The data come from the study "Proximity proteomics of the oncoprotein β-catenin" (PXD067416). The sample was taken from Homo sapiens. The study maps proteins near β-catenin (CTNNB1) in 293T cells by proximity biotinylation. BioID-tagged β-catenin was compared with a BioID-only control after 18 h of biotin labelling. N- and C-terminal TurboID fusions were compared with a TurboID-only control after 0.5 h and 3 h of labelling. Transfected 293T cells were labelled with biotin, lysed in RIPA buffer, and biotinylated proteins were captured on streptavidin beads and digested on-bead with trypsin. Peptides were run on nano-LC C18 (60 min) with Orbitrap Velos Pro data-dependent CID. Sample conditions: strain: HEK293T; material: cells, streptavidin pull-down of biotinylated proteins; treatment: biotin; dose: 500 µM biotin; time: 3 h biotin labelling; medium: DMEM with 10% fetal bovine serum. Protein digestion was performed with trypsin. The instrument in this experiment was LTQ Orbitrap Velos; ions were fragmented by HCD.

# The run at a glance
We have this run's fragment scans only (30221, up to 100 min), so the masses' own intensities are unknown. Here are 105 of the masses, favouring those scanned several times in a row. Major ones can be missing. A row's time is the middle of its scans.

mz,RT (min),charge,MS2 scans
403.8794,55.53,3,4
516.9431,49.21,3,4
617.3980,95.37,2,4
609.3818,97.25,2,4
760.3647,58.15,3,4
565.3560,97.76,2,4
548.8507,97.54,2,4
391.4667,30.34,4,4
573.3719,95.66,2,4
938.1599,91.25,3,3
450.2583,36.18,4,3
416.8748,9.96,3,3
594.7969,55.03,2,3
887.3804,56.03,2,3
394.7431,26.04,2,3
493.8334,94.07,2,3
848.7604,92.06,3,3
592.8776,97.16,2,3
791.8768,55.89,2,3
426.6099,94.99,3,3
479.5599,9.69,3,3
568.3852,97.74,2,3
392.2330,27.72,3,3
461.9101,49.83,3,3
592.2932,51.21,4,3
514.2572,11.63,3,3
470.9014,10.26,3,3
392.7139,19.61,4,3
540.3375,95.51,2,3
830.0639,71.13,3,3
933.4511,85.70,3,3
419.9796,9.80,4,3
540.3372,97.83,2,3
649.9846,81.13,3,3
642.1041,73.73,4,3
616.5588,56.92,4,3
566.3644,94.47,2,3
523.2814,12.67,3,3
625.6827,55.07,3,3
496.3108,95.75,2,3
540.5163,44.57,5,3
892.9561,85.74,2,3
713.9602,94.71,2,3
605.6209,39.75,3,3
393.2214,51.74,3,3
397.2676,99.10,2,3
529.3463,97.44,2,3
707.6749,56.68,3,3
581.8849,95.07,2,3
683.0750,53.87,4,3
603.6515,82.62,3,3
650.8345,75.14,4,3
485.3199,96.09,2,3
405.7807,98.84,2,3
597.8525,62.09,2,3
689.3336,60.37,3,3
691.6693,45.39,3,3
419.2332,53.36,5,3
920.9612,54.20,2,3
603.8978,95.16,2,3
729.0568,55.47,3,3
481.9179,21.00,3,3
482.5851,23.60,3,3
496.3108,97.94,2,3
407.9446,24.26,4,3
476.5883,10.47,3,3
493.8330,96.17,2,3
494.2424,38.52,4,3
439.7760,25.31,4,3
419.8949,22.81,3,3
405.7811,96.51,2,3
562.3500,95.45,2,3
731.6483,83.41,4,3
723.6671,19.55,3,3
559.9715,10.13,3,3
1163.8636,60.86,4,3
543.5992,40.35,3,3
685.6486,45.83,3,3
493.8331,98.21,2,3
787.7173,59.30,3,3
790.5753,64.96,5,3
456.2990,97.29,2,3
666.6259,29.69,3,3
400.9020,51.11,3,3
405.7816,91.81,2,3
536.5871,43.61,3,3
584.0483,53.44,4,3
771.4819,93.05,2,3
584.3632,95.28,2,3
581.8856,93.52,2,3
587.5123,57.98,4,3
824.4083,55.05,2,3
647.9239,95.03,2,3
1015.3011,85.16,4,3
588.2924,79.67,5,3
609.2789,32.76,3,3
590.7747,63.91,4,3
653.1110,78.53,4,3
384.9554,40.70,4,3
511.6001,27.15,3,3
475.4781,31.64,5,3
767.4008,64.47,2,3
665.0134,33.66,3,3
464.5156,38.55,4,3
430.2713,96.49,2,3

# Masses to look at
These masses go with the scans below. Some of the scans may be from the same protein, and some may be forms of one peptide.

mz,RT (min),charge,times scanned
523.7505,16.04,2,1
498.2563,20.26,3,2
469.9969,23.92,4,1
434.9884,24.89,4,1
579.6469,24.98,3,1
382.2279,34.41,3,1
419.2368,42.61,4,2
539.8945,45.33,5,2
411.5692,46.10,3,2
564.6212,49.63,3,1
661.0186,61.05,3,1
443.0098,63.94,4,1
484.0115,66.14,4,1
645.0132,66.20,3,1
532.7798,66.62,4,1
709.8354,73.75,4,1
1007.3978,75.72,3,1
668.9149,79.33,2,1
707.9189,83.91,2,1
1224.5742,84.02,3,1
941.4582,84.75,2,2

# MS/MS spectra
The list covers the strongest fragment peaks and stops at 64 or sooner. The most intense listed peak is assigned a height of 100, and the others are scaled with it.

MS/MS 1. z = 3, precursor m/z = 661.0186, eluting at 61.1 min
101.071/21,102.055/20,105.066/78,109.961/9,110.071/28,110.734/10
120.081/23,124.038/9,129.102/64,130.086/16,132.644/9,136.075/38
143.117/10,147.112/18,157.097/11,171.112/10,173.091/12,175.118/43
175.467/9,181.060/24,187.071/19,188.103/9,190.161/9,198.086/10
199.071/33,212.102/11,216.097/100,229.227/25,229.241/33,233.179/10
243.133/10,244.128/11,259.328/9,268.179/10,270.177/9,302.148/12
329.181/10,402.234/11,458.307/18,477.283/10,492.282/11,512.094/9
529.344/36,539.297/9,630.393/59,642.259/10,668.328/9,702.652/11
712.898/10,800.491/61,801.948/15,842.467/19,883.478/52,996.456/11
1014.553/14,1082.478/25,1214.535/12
Putative IDs:
1. SQYTTGRGSSGVGLTAAVLR - 0.90
Source protein: DNA replication licensing factor MCM7 (MCM7, P33993)
Fragment matches: y1 175.118, y4 458.307, y5 529.344, y6 630.393, y8 800.491, y17²⁺ 801.948, y18²⁺ 883.478, b2 216.097, b11 1082.478, b2-H2O 198.086, b2-NH3 199.071, a2 188.103, GV-CO internal 129.102, GL-CO internal 143.117, GV internal 157.097, GL internal 171.112, TA internal 173.091, SGV internal 244.128, Q immonium 101.071, Y immonium 136.075

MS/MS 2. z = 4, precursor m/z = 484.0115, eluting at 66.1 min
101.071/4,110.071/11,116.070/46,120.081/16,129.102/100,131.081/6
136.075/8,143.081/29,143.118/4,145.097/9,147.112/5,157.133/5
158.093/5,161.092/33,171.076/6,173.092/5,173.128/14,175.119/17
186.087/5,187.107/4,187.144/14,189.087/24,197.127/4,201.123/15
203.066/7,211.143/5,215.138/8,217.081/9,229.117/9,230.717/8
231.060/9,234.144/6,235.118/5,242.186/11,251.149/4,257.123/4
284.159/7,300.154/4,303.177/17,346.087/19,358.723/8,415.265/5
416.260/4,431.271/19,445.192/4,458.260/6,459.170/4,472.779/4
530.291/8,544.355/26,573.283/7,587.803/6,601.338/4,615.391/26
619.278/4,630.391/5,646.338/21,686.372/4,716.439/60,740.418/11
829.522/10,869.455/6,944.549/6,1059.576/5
Putative IDs:
1. STIKTDLDDDITALKQR - 0.99
Source protein: Parafibromin (CDC73, Q6P1J9)
Fragment matches: y1 175.119, y2 303.177, y3 431.271, y4 544.355, y5 615.391, y6 716.439, y6²⁺ 358.723, y7 829.522, y7²⁺ 415.265, y8 944.549, y8²⁺ 472.779, y9 1059.576, y9²⁺ 530.291, y10²⁺ 587.803, b2 189.087, b6 646.338, y1-NH3 158.093, b2-H2O 171.076, b3-H2O 284.159, a2 161.092, DDD internal 346.087, TDLD internal 445.192, IKTD internal 458.260, DLDD internal 459.170, Q immonium 101.071

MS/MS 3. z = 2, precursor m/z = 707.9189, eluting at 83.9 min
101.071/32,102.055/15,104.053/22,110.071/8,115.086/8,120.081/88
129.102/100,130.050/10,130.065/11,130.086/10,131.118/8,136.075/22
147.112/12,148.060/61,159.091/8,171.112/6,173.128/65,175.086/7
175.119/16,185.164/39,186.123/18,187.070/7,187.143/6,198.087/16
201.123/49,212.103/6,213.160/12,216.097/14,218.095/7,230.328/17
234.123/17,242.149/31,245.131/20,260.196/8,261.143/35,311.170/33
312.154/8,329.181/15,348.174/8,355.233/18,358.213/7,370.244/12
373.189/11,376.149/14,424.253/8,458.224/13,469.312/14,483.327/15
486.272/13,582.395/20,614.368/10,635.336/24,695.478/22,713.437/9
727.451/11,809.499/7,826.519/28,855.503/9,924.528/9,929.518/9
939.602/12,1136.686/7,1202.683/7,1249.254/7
Putative IDs:
1. VLKQLLMLQSLE - 0.99
Source protein: AP-2 complex subunit sigma (AP2S1, P53680)
Fragment matches: y1 148.060, y2 261.143, y3 348.174, y10 1202.683, b2 213.160, b4 469.312, b5 582.395, b6 695.478, b7 826.519, b8 939.602, y1-H2O 130.050, y4-H2O 458.224, b7-NH3 809.499, b10-H2O 1136.686, a2 185.164, LQS-H2O internal 311.170, LQS internal 329.181, QLL internal 355.233, LLM internal 358.213, LKQ internal 370.244, MLQ internal 373.189, LKQL internal 483.327, QLLM internal 486.272, Q immonium 101.071, E immonium 102.055, M immonium 104.053

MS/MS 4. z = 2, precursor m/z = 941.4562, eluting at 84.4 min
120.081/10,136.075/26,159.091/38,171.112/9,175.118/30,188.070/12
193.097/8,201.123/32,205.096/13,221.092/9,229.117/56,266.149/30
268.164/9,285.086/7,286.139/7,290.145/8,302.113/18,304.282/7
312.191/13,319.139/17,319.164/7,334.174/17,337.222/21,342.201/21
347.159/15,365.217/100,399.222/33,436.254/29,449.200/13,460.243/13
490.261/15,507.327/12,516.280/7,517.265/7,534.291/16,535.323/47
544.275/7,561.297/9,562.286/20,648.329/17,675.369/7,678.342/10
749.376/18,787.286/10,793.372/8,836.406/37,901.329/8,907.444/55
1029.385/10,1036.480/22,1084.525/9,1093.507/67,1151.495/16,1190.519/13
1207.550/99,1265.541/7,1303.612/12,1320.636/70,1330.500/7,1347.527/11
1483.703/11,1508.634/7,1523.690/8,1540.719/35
Putative IDs:
1. DLLGYLNGEASTSASIDR - 0.90
Source protein: Parafibromin (CDC73, Q6P1J9)
Fragment matches: y1 175.118, y2 290.145, y4 490.261, y5 561.297, y6 648.329, y7 749.376, y8 836.406, y9 907.444, y10 1036.480, y11 1093.507, y12 1207.550, y13 1320.636, y14 1483.703, y15 1540.719, b2 229.117, b3 342.201, b4 399.222, b5 562.286, b6 675.369, y12-NH3 1190.519, y15-NH3 1523.690, b5-H2O 544.275, b13-H2O 1303.612, a2 201.123, a5 534.291, GY-CO internal 193.097, GY internal 221.092, LGY internal 334.174, Y immonium 136.075
Looks chimeric with: AVPPAVPTDDGWDNQNW (2+), giving b2 171.112, y1 205.096, b3 268.164, y2 319.139, b4 365.217, b5 436.254, b6 535.323, y11 1347.527

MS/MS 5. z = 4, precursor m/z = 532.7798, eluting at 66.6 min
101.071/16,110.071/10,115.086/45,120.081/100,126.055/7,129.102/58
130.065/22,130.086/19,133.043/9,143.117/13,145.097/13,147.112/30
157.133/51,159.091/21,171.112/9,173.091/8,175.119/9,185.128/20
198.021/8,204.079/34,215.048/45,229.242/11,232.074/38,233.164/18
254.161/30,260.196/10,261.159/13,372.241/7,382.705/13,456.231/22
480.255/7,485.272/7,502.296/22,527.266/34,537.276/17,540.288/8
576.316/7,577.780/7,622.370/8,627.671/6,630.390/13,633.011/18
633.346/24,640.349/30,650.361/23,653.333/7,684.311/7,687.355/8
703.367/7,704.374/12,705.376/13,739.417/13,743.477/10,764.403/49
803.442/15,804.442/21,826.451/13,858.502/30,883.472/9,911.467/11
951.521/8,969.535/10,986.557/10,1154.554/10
Putative IDs:
1. AC[+57.0215]PRPEGLNFQDLKNQLK - 0.90
Source protein: Replication protein A 32 kDa subunit (RPA2, P15927)
Fragment matches: y1 147.112, y2 260.196, y4 502.296, y5 630.390, y6 743.477, y6²⁺ 372.241, y7 858.502, y8 986.557, y16³⁺ 633.011, b2 232.074, y1-H2O 129.102, y1-NH3 130.086, y4-NH3 485.272, y8-NH3 969.535, b12-H2O²⁺ 684.311, a2 204.079, PRPE internal 480.255, PRPEG internal 537.276, PRPEGL internal 650.361, Q immonium 101.071, F immonium 120.081, C(cam) immonium 133.043, y16³⁺ 13C 633.346
Looks chimeric with: ALAVNPRDPPSWSVLAGHSR (4+), giving y1 175.119, b2 185.128, y4 456.231, y5 527.266, y6 640.349, y7 739.417, y8 826.451

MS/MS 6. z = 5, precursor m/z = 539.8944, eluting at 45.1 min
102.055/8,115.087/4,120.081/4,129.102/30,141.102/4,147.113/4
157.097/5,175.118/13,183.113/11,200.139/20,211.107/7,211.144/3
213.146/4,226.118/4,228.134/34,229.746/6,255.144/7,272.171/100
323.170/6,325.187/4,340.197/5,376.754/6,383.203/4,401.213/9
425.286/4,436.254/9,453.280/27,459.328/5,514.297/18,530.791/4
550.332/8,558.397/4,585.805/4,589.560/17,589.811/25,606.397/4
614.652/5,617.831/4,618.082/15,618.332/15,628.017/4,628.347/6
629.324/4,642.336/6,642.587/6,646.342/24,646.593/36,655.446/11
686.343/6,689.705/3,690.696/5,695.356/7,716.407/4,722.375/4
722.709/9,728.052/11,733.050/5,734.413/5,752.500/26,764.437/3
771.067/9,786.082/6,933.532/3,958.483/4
Putative IDs:
1. INIPPQRGPRPIREAGEQGDIEPR - 0.90
Source protein: Ras GTPase-activating protein-binding protein 1 (G3BP1, Q13283)
Fragment matches: y1 175.118, y2 272.171, y3 401.213, y4 514.297, y5 629.324, y6 686.343, b2 228.134, b17³⁺ 628.017, b19³⁺ 689.705, b20³⁺ 728.052, y2-NH3 255.144, y3-H2O 383.203, b2-NH3 211.107, a2 200.139, PPQ internal 323.170, NIP internal 325.187, IPPQ internal 436.254, E immonium 102.055, b17³⁺ 13C 628.347

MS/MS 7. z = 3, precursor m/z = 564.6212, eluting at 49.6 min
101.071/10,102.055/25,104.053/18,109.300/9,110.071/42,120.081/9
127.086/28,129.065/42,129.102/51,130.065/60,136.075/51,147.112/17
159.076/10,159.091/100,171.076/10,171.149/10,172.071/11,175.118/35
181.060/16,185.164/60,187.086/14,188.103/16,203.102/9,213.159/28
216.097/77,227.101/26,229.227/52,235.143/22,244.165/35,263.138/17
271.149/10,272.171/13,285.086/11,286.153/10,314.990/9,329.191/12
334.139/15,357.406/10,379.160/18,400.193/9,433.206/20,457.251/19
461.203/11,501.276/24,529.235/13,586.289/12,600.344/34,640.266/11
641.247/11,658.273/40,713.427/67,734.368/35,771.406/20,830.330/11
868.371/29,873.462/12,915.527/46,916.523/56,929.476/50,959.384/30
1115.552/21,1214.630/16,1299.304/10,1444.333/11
Putative IDs:
1. TNYVVWGTGKEGQPR - 0.99
Source protein: Parafibromin (CDC73, Q6P1J9)
Fragment matches: y1 175.118, y2 272.171, y4 457.251, y5 586.289, y7 771.406, y9 929.476, y10 1115.552, y11 1214.630, b2 216.097, b3 379.160, b4-NH3 461.203, a2 188.103, Q immonium 101.071, E immonium 102.055, Y immonium 136.075, W immonium 159.091
Looks chimeric with: NREEEWDPEYTPK (3+), giving y1 147.112, y2 244.165, b2 271.149, b3 400.193, b4 529.235, b5 658.273, y6 734.368, b7 959.384

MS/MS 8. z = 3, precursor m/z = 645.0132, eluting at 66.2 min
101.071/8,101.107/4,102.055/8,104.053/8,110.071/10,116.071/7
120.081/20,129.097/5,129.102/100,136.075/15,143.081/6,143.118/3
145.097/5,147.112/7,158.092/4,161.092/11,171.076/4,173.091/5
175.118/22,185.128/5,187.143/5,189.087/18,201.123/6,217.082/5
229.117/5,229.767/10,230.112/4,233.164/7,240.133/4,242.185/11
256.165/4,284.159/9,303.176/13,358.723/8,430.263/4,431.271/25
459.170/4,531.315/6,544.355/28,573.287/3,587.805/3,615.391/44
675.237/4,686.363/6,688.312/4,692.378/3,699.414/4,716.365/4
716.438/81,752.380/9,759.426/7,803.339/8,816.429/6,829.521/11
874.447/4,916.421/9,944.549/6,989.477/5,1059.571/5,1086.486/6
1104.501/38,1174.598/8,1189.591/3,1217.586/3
The same neutral mass as scan 2, at another charge and at about the same time. The peaks in common include that scan's y4, y5, y6, y6²⁺, y7, y8, y9 and y10²⁺.
Putative IDs:
1. STIKTDLDDDITALKQR - 0.99
Source protein: Parafibromin (CDC73, Q6P1J9)
Fragment matches: y1 175.118, y2 303.176, y3 431.271, y4 544.355, y5 615.391, y6 716.438, y6²⁺ 358.723, y7 829.521, y8 944.549, y9 1059.571, y10 1174.598, y10²⁺ 587.805, y13²⁺ 752.380, y14²⁺ 816.429, b2 189.087, b4 430.263, b5 531.315, b7 759.426, b8 874.447, b9 989.477, b10 1104.501, b11 1217.586, y1-NH3 158.092, y6-NH3 699.414, b2-H2O 171.076, b3-H2O 284.159, b10-H2O 1086.486, a2 161.092, a11 1189.591, TA-CO internal 145.097, TA internal 173.091, AL internal 185.128, DL-CO internal 201.123, TD internal 217.082, DL internal 229.117, IK internal 242.185, DLDD internal 459.170, Q immonium 101.071, K immonium 101.107

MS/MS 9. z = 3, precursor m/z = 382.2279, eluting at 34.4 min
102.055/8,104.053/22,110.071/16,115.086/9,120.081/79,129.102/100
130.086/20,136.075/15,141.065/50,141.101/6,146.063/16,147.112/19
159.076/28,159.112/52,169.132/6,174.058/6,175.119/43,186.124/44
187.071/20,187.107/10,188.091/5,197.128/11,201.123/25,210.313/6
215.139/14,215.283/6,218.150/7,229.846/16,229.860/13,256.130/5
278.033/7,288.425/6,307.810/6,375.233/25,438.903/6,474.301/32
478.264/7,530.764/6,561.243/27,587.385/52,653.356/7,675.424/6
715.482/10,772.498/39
Putative IDs:
1. ADSVGKLVTVR - 0.99
Source protein: DNA replication licensing factor MCM7 (MCM7, P33993)
Fragment matches: y1 175.119, y3 375.233, y4 474.301, y5 587.385, y6 715.482, y7 772.498, b2 187.071, b7-H2O 653.356, a2 159.076

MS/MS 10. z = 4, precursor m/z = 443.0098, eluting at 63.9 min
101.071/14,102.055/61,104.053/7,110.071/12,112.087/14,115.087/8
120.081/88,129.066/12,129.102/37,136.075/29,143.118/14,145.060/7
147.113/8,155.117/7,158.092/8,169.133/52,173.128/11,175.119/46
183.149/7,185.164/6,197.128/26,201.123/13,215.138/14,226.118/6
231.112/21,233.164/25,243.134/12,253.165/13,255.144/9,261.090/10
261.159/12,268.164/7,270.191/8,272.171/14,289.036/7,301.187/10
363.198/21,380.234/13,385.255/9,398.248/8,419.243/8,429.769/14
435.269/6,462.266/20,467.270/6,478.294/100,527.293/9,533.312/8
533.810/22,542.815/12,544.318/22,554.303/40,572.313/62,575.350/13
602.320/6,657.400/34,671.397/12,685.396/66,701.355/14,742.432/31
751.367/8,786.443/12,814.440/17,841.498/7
Putative IDs:
1. LRQSSLEPVAFRLPR - 0.99
Source protein: Coronin-7 (CORO7, P57737)
Fragment matches: y1 175.119, y2 272.171, y3 385.255, y6²⁺ 380.234, y7²⁺ 429.769, y8²⁺ 478.294, y9²⁺ 542.815, b2 270.191, b3 398.248, b5 572.313, b6 685.396, b7 814.440, y1-NH3 158.092, y2-NH3 255.144, y5-NH3 671.397, y6-NH3 742.432, y7-NH3 841.498, y9-H2O²⁺ 533.810, b2-NH3 253.165, b4-H2O 467.270, b5-H2O 554.303, a5 544.318, a6 657.400, a7 786.443, PV-CO internal 169.133, SL-CO internal 173.128, PV internal 197.128, SL internal 201.123, LE-CO internal 215.138, LE internal 243.134, PVA internal 268.164, Q immonium 101.071, E immonium 102.055, R-NH3 immonium 112.087, F immonium 120.081

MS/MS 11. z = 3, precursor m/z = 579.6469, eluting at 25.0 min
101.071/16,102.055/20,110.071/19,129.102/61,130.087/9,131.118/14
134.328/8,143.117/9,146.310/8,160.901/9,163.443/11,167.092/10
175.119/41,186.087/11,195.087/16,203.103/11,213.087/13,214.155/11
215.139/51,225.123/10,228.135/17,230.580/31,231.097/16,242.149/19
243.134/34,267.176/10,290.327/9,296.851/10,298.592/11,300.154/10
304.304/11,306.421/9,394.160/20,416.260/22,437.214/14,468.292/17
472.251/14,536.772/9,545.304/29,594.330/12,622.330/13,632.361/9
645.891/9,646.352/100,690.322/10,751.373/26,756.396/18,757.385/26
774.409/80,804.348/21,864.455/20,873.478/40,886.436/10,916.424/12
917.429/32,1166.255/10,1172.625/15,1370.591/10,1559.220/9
Putative IDs:
1. LEGHKEGIVQTEQIR - 0.99
Source protein: Parafibromin (CDC73, Q6P1J9)
Fragment matches: y1 175.119, y3 416.260, y4 545.304, y5 646.352, y6 774.409, y7 873.478, y10 1172.625, b2 243.134, b3 300.154, b4 437.214, b7 751.373, b8 864.455, y6-H2O 756.396, y6-NH3 757.385, b2-H2O 225.123, a2 215.139, GH-CO internal 167.092, GH internal 195.087, TE-CO internal 203.103, TE-H2O internal 213.087, QI-CO internal 214.155, VQ internal 228.135, TE internal 231.097, QI internal 242.149, Q immonium 101.071, E immonium 102.055, H immonium 110.071

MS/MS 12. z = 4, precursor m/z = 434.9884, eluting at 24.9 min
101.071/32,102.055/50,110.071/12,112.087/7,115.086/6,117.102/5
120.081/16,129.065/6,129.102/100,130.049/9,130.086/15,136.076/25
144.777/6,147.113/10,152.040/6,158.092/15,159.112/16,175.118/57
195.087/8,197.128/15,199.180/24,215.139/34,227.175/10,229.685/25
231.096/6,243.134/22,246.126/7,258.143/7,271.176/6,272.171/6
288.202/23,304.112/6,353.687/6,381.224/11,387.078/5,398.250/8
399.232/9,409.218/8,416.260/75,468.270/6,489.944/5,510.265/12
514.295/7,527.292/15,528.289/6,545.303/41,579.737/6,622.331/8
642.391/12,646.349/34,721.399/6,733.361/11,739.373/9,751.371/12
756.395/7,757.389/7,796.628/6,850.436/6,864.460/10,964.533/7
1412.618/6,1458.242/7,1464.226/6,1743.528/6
Same neutral mass as scan 11, at another charge and at about the same time. Recurring here: scan 11's b2, b7, b8, y1, y3, y4 and y5.
Putative IDs:
1. LEGHKEGIVQTEQIR - 0.99
Source protein: Parafibromin (CDC73, Q6P1J9)
Fragment matches: y1 175.118, y2 288.202, y3 416.260, y4 545.303, y5 646.349, b2 243.134, b7 751.371, b8 864.460, y1-NH3 158.092, y2-NH3 271.176, y3-H2O 398.250, y3-NH3 399.232, y4-H2O 527.292, y6-H2O 756.395, y6-NH3 757.389, b7-H2O 733.361, a2 215.139, GH internal 195.087, TE internal 231.096, KE internal 258.143, Q immonium 101.071, E immonium 102.055, H immonium 110.071, R-NH3 immonium 112.087

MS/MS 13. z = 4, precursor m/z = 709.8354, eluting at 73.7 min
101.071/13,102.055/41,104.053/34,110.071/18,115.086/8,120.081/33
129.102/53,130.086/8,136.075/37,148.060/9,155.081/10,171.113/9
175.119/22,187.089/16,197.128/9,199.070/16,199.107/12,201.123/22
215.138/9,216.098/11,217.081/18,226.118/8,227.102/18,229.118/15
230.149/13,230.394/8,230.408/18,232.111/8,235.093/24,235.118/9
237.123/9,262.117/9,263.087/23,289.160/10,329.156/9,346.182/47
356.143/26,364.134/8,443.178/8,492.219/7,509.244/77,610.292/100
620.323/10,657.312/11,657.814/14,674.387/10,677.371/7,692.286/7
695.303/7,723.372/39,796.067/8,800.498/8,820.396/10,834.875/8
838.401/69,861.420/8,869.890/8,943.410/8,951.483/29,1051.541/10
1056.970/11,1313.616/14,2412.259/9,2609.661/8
Putative IDs:
1. MMTKKPGMFFNPEESELDLTYGNR picked at isotope +1 - 0.99
Source protein: Glucose-6-phosphate 1-dehydrogenase (G6PD, P11413)
Fragment matches: y1 175.119, y2 289.160, y3 346.182, y4 509.244, y5 610.292, y6 723.372, y7 838.401, y8 951.483, b2 263.087, b3 364.134, b5 620.323, b11 1313.616, b11²⁺ 657.312, b14²⁺ 834.875, b18²⁺ 1056.970, y3-NH3 329.156, y4-NH3 492.219, y7-H2O 820.396, a2 235.093, PG internal 155.081, LT-H2O internal 197.128, ES-H2O internal 199.070, PE-CO internal 199.107, LD-CO internal 201.123, LT internal 215.138, ES internal 217.081, PE internal 227.102, LD internal 229.118, TK internal 230.149, FN internal 262.117, PEE internal 356.143, PEES internal 443.178, E immonium 102.055, M immonium 104.053, F immonium 120.081, Y immonium 136.075, b11²⁺ 13C 657.814

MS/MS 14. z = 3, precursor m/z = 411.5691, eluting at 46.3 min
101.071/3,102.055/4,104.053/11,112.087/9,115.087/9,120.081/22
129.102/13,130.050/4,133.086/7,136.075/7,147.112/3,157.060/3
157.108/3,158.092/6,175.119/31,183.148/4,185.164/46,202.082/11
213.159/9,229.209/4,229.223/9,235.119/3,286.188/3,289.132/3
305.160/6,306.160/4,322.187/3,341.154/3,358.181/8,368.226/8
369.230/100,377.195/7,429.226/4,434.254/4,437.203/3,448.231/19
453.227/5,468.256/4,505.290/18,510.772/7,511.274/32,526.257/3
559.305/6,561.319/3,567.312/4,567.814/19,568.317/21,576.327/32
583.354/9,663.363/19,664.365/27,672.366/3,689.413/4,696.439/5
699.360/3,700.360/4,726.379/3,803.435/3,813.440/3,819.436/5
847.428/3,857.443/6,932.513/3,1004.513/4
Putative IDs:
1. VLSNRPIMFR - 0.99
Source protein: Ras GTPase-activating protein-binding protein 1 (G3BP1, Q13283)
Fragment matches: y1 175.119, y2 322.187, y3 453.227, y5 663.363, y8²⁺ 510.772, y9²⁺ 567.312, b2 213.159, y1-H2O 157.108, y1-NH3 158.092, y2-NH3 305.160, a2 185.164, SNR internal 358.181, M immonium 104.053, R-NH3 immonium 112.087, F immonium 120.081

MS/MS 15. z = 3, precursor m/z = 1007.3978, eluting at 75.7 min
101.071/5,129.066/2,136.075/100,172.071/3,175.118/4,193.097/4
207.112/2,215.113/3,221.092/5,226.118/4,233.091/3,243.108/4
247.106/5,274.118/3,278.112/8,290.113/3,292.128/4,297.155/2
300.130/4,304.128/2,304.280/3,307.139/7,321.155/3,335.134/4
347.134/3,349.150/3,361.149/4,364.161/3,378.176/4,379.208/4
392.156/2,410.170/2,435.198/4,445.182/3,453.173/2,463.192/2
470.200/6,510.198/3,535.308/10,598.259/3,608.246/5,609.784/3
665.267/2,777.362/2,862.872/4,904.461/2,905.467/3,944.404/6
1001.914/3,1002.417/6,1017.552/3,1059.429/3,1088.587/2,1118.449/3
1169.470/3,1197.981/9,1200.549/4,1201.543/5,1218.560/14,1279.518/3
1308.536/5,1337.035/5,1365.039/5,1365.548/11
Putative IDs:
1. GAYGGGYGGYDDYGGYNDGYGFGSDRFGR - 0.90
Fragment matches: y1 175.118, y3 379.208, y4 535.308, y11 1218.560, y11²⁺ 609.784, y16²⁺ 862.872, y17²⁺ 944.404, y18²⁺ 1001.914, y19²⁺ 1059.429, y21²⁺ 1169.470, y22²⁺ 1197.981, y23²⁺ 1279.518, y26²⁺ 1365.039, b2 129.066, b3 292.128, b4 349.150, b6 463.192, y2-NH3 215.113, y7-NH3 777.362, y11-H2O 1200.549, y11-NH3 1201.543, b3-H2O 274.118, b6-H2O 445.182, b7-H2O 608.246, b8-H2O 665.267, a2 101.071, a4 321.155, a6 435.198, GGG internal 172.071, YG-CO internal 193.097, YG internal 221.092, YN internal 278.112, GYN internal 335.134, GGYN internal 392.156, Y immonium 136.075, y18²⁺ 13C 1002.417, y26²⁺ 13C 1365.548

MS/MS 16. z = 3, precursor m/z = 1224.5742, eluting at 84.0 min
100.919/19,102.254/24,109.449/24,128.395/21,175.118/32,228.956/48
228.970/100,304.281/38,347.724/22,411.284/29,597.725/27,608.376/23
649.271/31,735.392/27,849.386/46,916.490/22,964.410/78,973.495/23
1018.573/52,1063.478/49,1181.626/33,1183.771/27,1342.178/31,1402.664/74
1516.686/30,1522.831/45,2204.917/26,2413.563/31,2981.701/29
Putative IDs:
1. LAHREQVALYVDLDDVAEDDPELVDSIC[+57.0215]ENAR picked at isotope +2 - 0.90
Source protein: DNA replication licensing factor MCM7 (MCM7, P33993)
Fragment matches: y1 175.118, y5 649.271, y7 849.386, y8 964.410, y9 1063.478, y12 1402.664, b6 735.392, b9 1018.573, b10 1181.626

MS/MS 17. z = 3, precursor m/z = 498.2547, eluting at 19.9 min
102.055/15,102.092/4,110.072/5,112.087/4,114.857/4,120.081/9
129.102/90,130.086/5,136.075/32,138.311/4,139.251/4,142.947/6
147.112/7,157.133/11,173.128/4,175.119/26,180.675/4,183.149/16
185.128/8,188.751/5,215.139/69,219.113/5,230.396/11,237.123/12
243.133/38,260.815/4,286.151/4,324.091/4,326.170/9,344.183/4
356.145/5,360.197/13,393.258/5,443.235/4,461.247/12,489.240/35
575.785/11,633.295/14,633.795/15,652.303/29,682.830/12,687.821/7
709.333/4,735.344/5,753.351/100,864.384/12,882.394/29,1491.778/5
Putative IDs:
1. KVDNDYNALRER - 0.99
Source protein: Unconventional prefoldin RPB5 interactor 1 (URI1, O94763)
Fragment matches: y1 175.119, y7²⁺ 461.247, y9²⁺ 575.785, y10²⁺ 633.295, y11²⁺ 682.830, y2-H2O 286.151, y3-NH3 443.235, b3-NH3 326.170, E immonium 102.055, R-NH3 immonium 112.087, Y immonium 136.075, y10²⁺ 13C 633.795

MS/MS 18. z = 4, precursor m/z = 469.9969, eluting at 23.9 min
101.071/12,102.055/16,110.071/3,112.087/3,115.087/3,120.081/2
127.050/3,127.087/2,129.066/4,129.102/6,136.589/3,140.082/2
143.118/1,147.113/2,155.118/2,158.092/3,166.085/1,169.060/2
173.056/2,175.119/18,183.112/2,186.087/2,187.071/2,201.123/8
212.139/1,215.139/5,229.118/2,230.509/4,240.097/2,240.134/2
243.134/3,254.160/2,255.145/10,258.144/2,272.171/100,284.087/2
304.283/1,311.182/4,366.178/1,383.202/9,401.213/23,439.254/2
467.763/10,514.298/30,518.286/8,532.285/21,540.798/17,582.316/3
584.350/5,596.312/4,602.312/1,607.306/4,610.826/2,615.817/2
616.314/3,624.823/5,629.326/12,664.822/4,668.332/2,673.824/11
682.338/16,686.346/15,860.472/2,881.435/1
Against scan 6, the neutral mass is about 818.48 Da lighter. Recurring here: scan 6's y1, y2, y3, y4, y5 and y6.
Putative IDs:
1. GPRPIREAGEQGDIEPR - 0.99
Source protein: Ras GTPase-activating protein-binding protein 1 (G3BP1, Q13283)
Fragment matches: y1 175.119, y2 272.171, y2²⁺ 136.589, y3 401.213, y4 514.298, y5 629.326, y6 686.346, b3 311.182, b8²⁺ 439.254, b9²⁺ 467.763, b10²⁺ 532.285, b11²⁺ 596.312, b12²⁺ 624.823, b13²⁺ 682.338, y1-NH3 158.092, y2-H2O 254.160, y2-NH3 255.145, y3-H2O 383.202, y6-H2O 668.332, b8-NH3 860.472, b12-H2O²⁺ 615.817, b12-NH3²⁺ 616.314, b13-NH3²⁺ 673.824, a2 127.087, AG internal 129.066, GE-H2O internal 169.060, GD internal 173.056, QG internal 186.087, GE internal 187.071, DI-CO internal 201.123, IE-CO internal 215.139, DI internal 229.118, IE internal 243.134, Q immonium 101.071, E immonium 102.055, R-NH3 immonium 112.087

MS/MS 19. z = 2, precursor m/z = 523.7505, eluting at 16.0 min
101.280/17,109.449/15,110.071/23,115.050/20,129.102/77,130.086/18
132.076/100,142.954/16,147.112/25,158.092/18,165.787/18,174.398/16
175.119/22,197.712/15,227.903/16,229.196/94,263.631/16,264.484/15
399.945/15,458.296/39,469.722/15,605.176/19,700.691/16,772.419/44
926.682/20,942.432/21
Putative IDs:
1. NC[+57.0215]GQEPTLK - 0.85
Source protein: SKA complex subunit 1 (SKA1, Q96BD8)
Fragment matches: y1 147.112, y4 458.296, y7 772.419, y1-H2O 129.102, y1-NH3 130.086

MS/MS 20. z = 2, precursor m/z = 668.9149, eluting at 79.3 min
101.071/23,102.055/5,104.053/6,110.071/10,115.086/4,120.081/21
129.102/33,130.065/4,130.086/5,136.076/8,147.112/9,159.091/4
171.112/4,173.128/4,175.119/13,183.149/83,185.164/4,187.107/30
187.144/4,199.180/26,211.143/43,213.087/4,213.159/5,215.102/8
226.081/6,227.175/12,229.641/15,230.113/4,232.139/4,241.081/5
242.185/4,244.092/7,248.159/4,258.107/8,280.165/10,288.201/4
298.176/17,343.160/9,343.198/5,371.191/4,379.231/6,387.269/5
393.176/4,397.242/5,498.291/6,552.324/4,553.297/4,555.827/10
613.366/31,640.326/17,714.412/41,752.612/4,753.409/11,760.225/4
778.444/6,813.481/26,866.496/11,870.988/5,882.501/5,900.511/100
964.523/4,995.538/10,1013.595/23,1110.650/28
Putative IDs:
1. LLPLSVTPEVLR - 0.99
Source protein: a variant or close relative of Unconventional prefoldin RPB5 interactor 1 (URI1, O94763)
Fragment matches: y1 175.119, y2 288.201, y3 387.269, y5 613.366, y6 714.412, y7 813.481, y8 900.511, y9 1013.595, y10 1110.650, y10²⁺ 555.827, b2 227.175, y8-H2O 882.501, y9-H2O²⁺ 498.291, a2 199.180, PLS-H2O internal 280.165, PLS internal 298.176, PLSV internal 397.242, E immonium 102.055

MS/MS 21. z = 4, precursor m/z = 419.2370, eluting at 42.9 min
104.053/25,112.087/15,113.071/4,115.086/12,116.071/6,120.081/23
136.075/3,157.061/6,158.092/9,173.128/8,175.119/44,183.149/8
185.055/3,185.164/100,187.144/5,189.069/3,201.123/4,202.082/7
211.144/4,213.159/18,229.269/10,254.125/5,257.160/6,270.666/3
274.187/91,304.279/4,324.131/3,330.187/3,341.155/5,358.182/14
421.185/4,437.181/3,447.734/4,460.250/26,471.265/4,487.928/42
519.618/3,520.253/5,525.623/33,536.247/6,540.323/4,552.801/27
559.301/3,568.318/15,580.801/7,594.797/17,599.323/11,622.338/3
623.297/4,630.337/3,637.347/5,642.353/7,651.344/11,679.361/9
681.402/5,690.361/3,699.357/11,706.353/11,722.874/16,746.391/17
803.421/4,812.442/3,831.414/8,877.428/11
Putative IDs:
1. VLSNRPIMFRGEVR - 0.99
Source protein: Ras GTPase-activating protein-binding protein 1 (G3BP1, Q13283)
Fragment matches: y1 175.119, y2 274.187, y4 460.250, y7²⁺ 447.734, y9²⁺ 552.801, y12³⁺ 487.928, y13³⁺ 525.623, b2 213.159, y1-NH3 158.092, y2-NH3 257.160, y5-NH3 599.323, y6-NH3 746.391, y7-NH3 877.428, y10-NH3²⁺ 622.338, y11-NH3²⁺ 679.361, y12-NH3²⁺ 722.874, a2 185.164, LS-CO internal 173.128, PI-CO internal 183.149, LS internal 201.123, SN internal 202.082, PI internal 211.144, SNR internal 358.182, LSNR internal 471.265, M immonium 104.053, R-NH3 immonium 112.087, F immonium 120.081

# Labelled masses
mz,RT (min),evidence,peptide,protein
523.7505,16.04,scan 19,NC[+57.0215]GQEPTLK,SKA1
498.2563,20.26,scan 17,KVDNDYNALRER,URI1
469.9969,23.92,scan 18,GPRPIREAGEQGDIEPR,G3BP1
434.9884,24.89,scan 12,LEGHKEGIVQTEQIR,CDC73
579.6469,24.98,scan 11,LEGHKEGIVQTEQIR,CDC73
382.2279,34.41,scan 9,ADSVGKLVTVR,MCM7
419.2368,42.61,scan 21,VLSNRPIMFRGEVR,G3BP1
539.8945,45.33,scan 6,INIPPQRGPRPIREAGEQGDIEPR,G3BP1
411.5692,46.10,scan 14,VLSNRPIMFR,G3BP1
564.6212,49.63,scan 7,TNYVVWGTGKEGQPR,CDC73
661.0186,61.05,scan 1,SQYTTGRGSSGVGLTAAVLR,MCM7
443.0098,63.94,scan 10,LRQSSLEPVAFRLPR,CORO7
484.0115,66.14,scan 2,STIKTDLDDDITALKQR,CDC73
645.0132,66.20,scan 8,STIKTDLDDDITALKQR,CDC73
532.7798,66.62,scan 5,AC[+57.0215]PRPEGLNFQDLKNQLK,RPA2
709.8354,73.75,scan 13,MMTKKPGMFFNPEESELDLTYGNR picked at isotope +1,G6PD
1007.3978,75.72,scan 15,GAYGGGYGGYDDYGGYNDGYGFGSDRFGR,-
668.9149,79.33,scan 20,LLPLSVTPEVLR,a variant or close relative of URI1
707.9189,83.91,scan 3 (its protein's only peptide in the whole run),VLKQLLMLQSLE,AP2S1 (rests on one peptide)
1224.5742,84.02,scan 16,LAHREQVALYVDLDDVAEDDPELVDSIC[+57.0215]ENAR picked at isotope +2,MCM7
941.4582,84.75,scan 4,DLLGYLNGEASTSASIDR,CDC73

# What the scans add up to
- Scans 1, 9 and 16: 3 peptides of DNA replication licensing factor MCM7 (MCM7, P33993). These scans cover residues 40-71, 154-164 and 401-420 of its 719 residues.
- Scans 2, 4, 7, 8, 11 and 12: 4 peptides of Parafibromin (CDC73, Q6P1J9). These scans cover residues 38-52, 93-110, 157-171 and 195-211 of its 531 residues.
- Scans 6, 14, 18 and 21: 4 peptides of Ras GTPase-activating protein-binding protein 1 (G3BP1, Q13283). These scans cover residues 308-331 and 394-407 of its 466 residues.
- Scans 17 and 20: 2 peptides of Unconventional prefoldin RPB5 interactor 1 (URI1, O94763) or of its close relatives.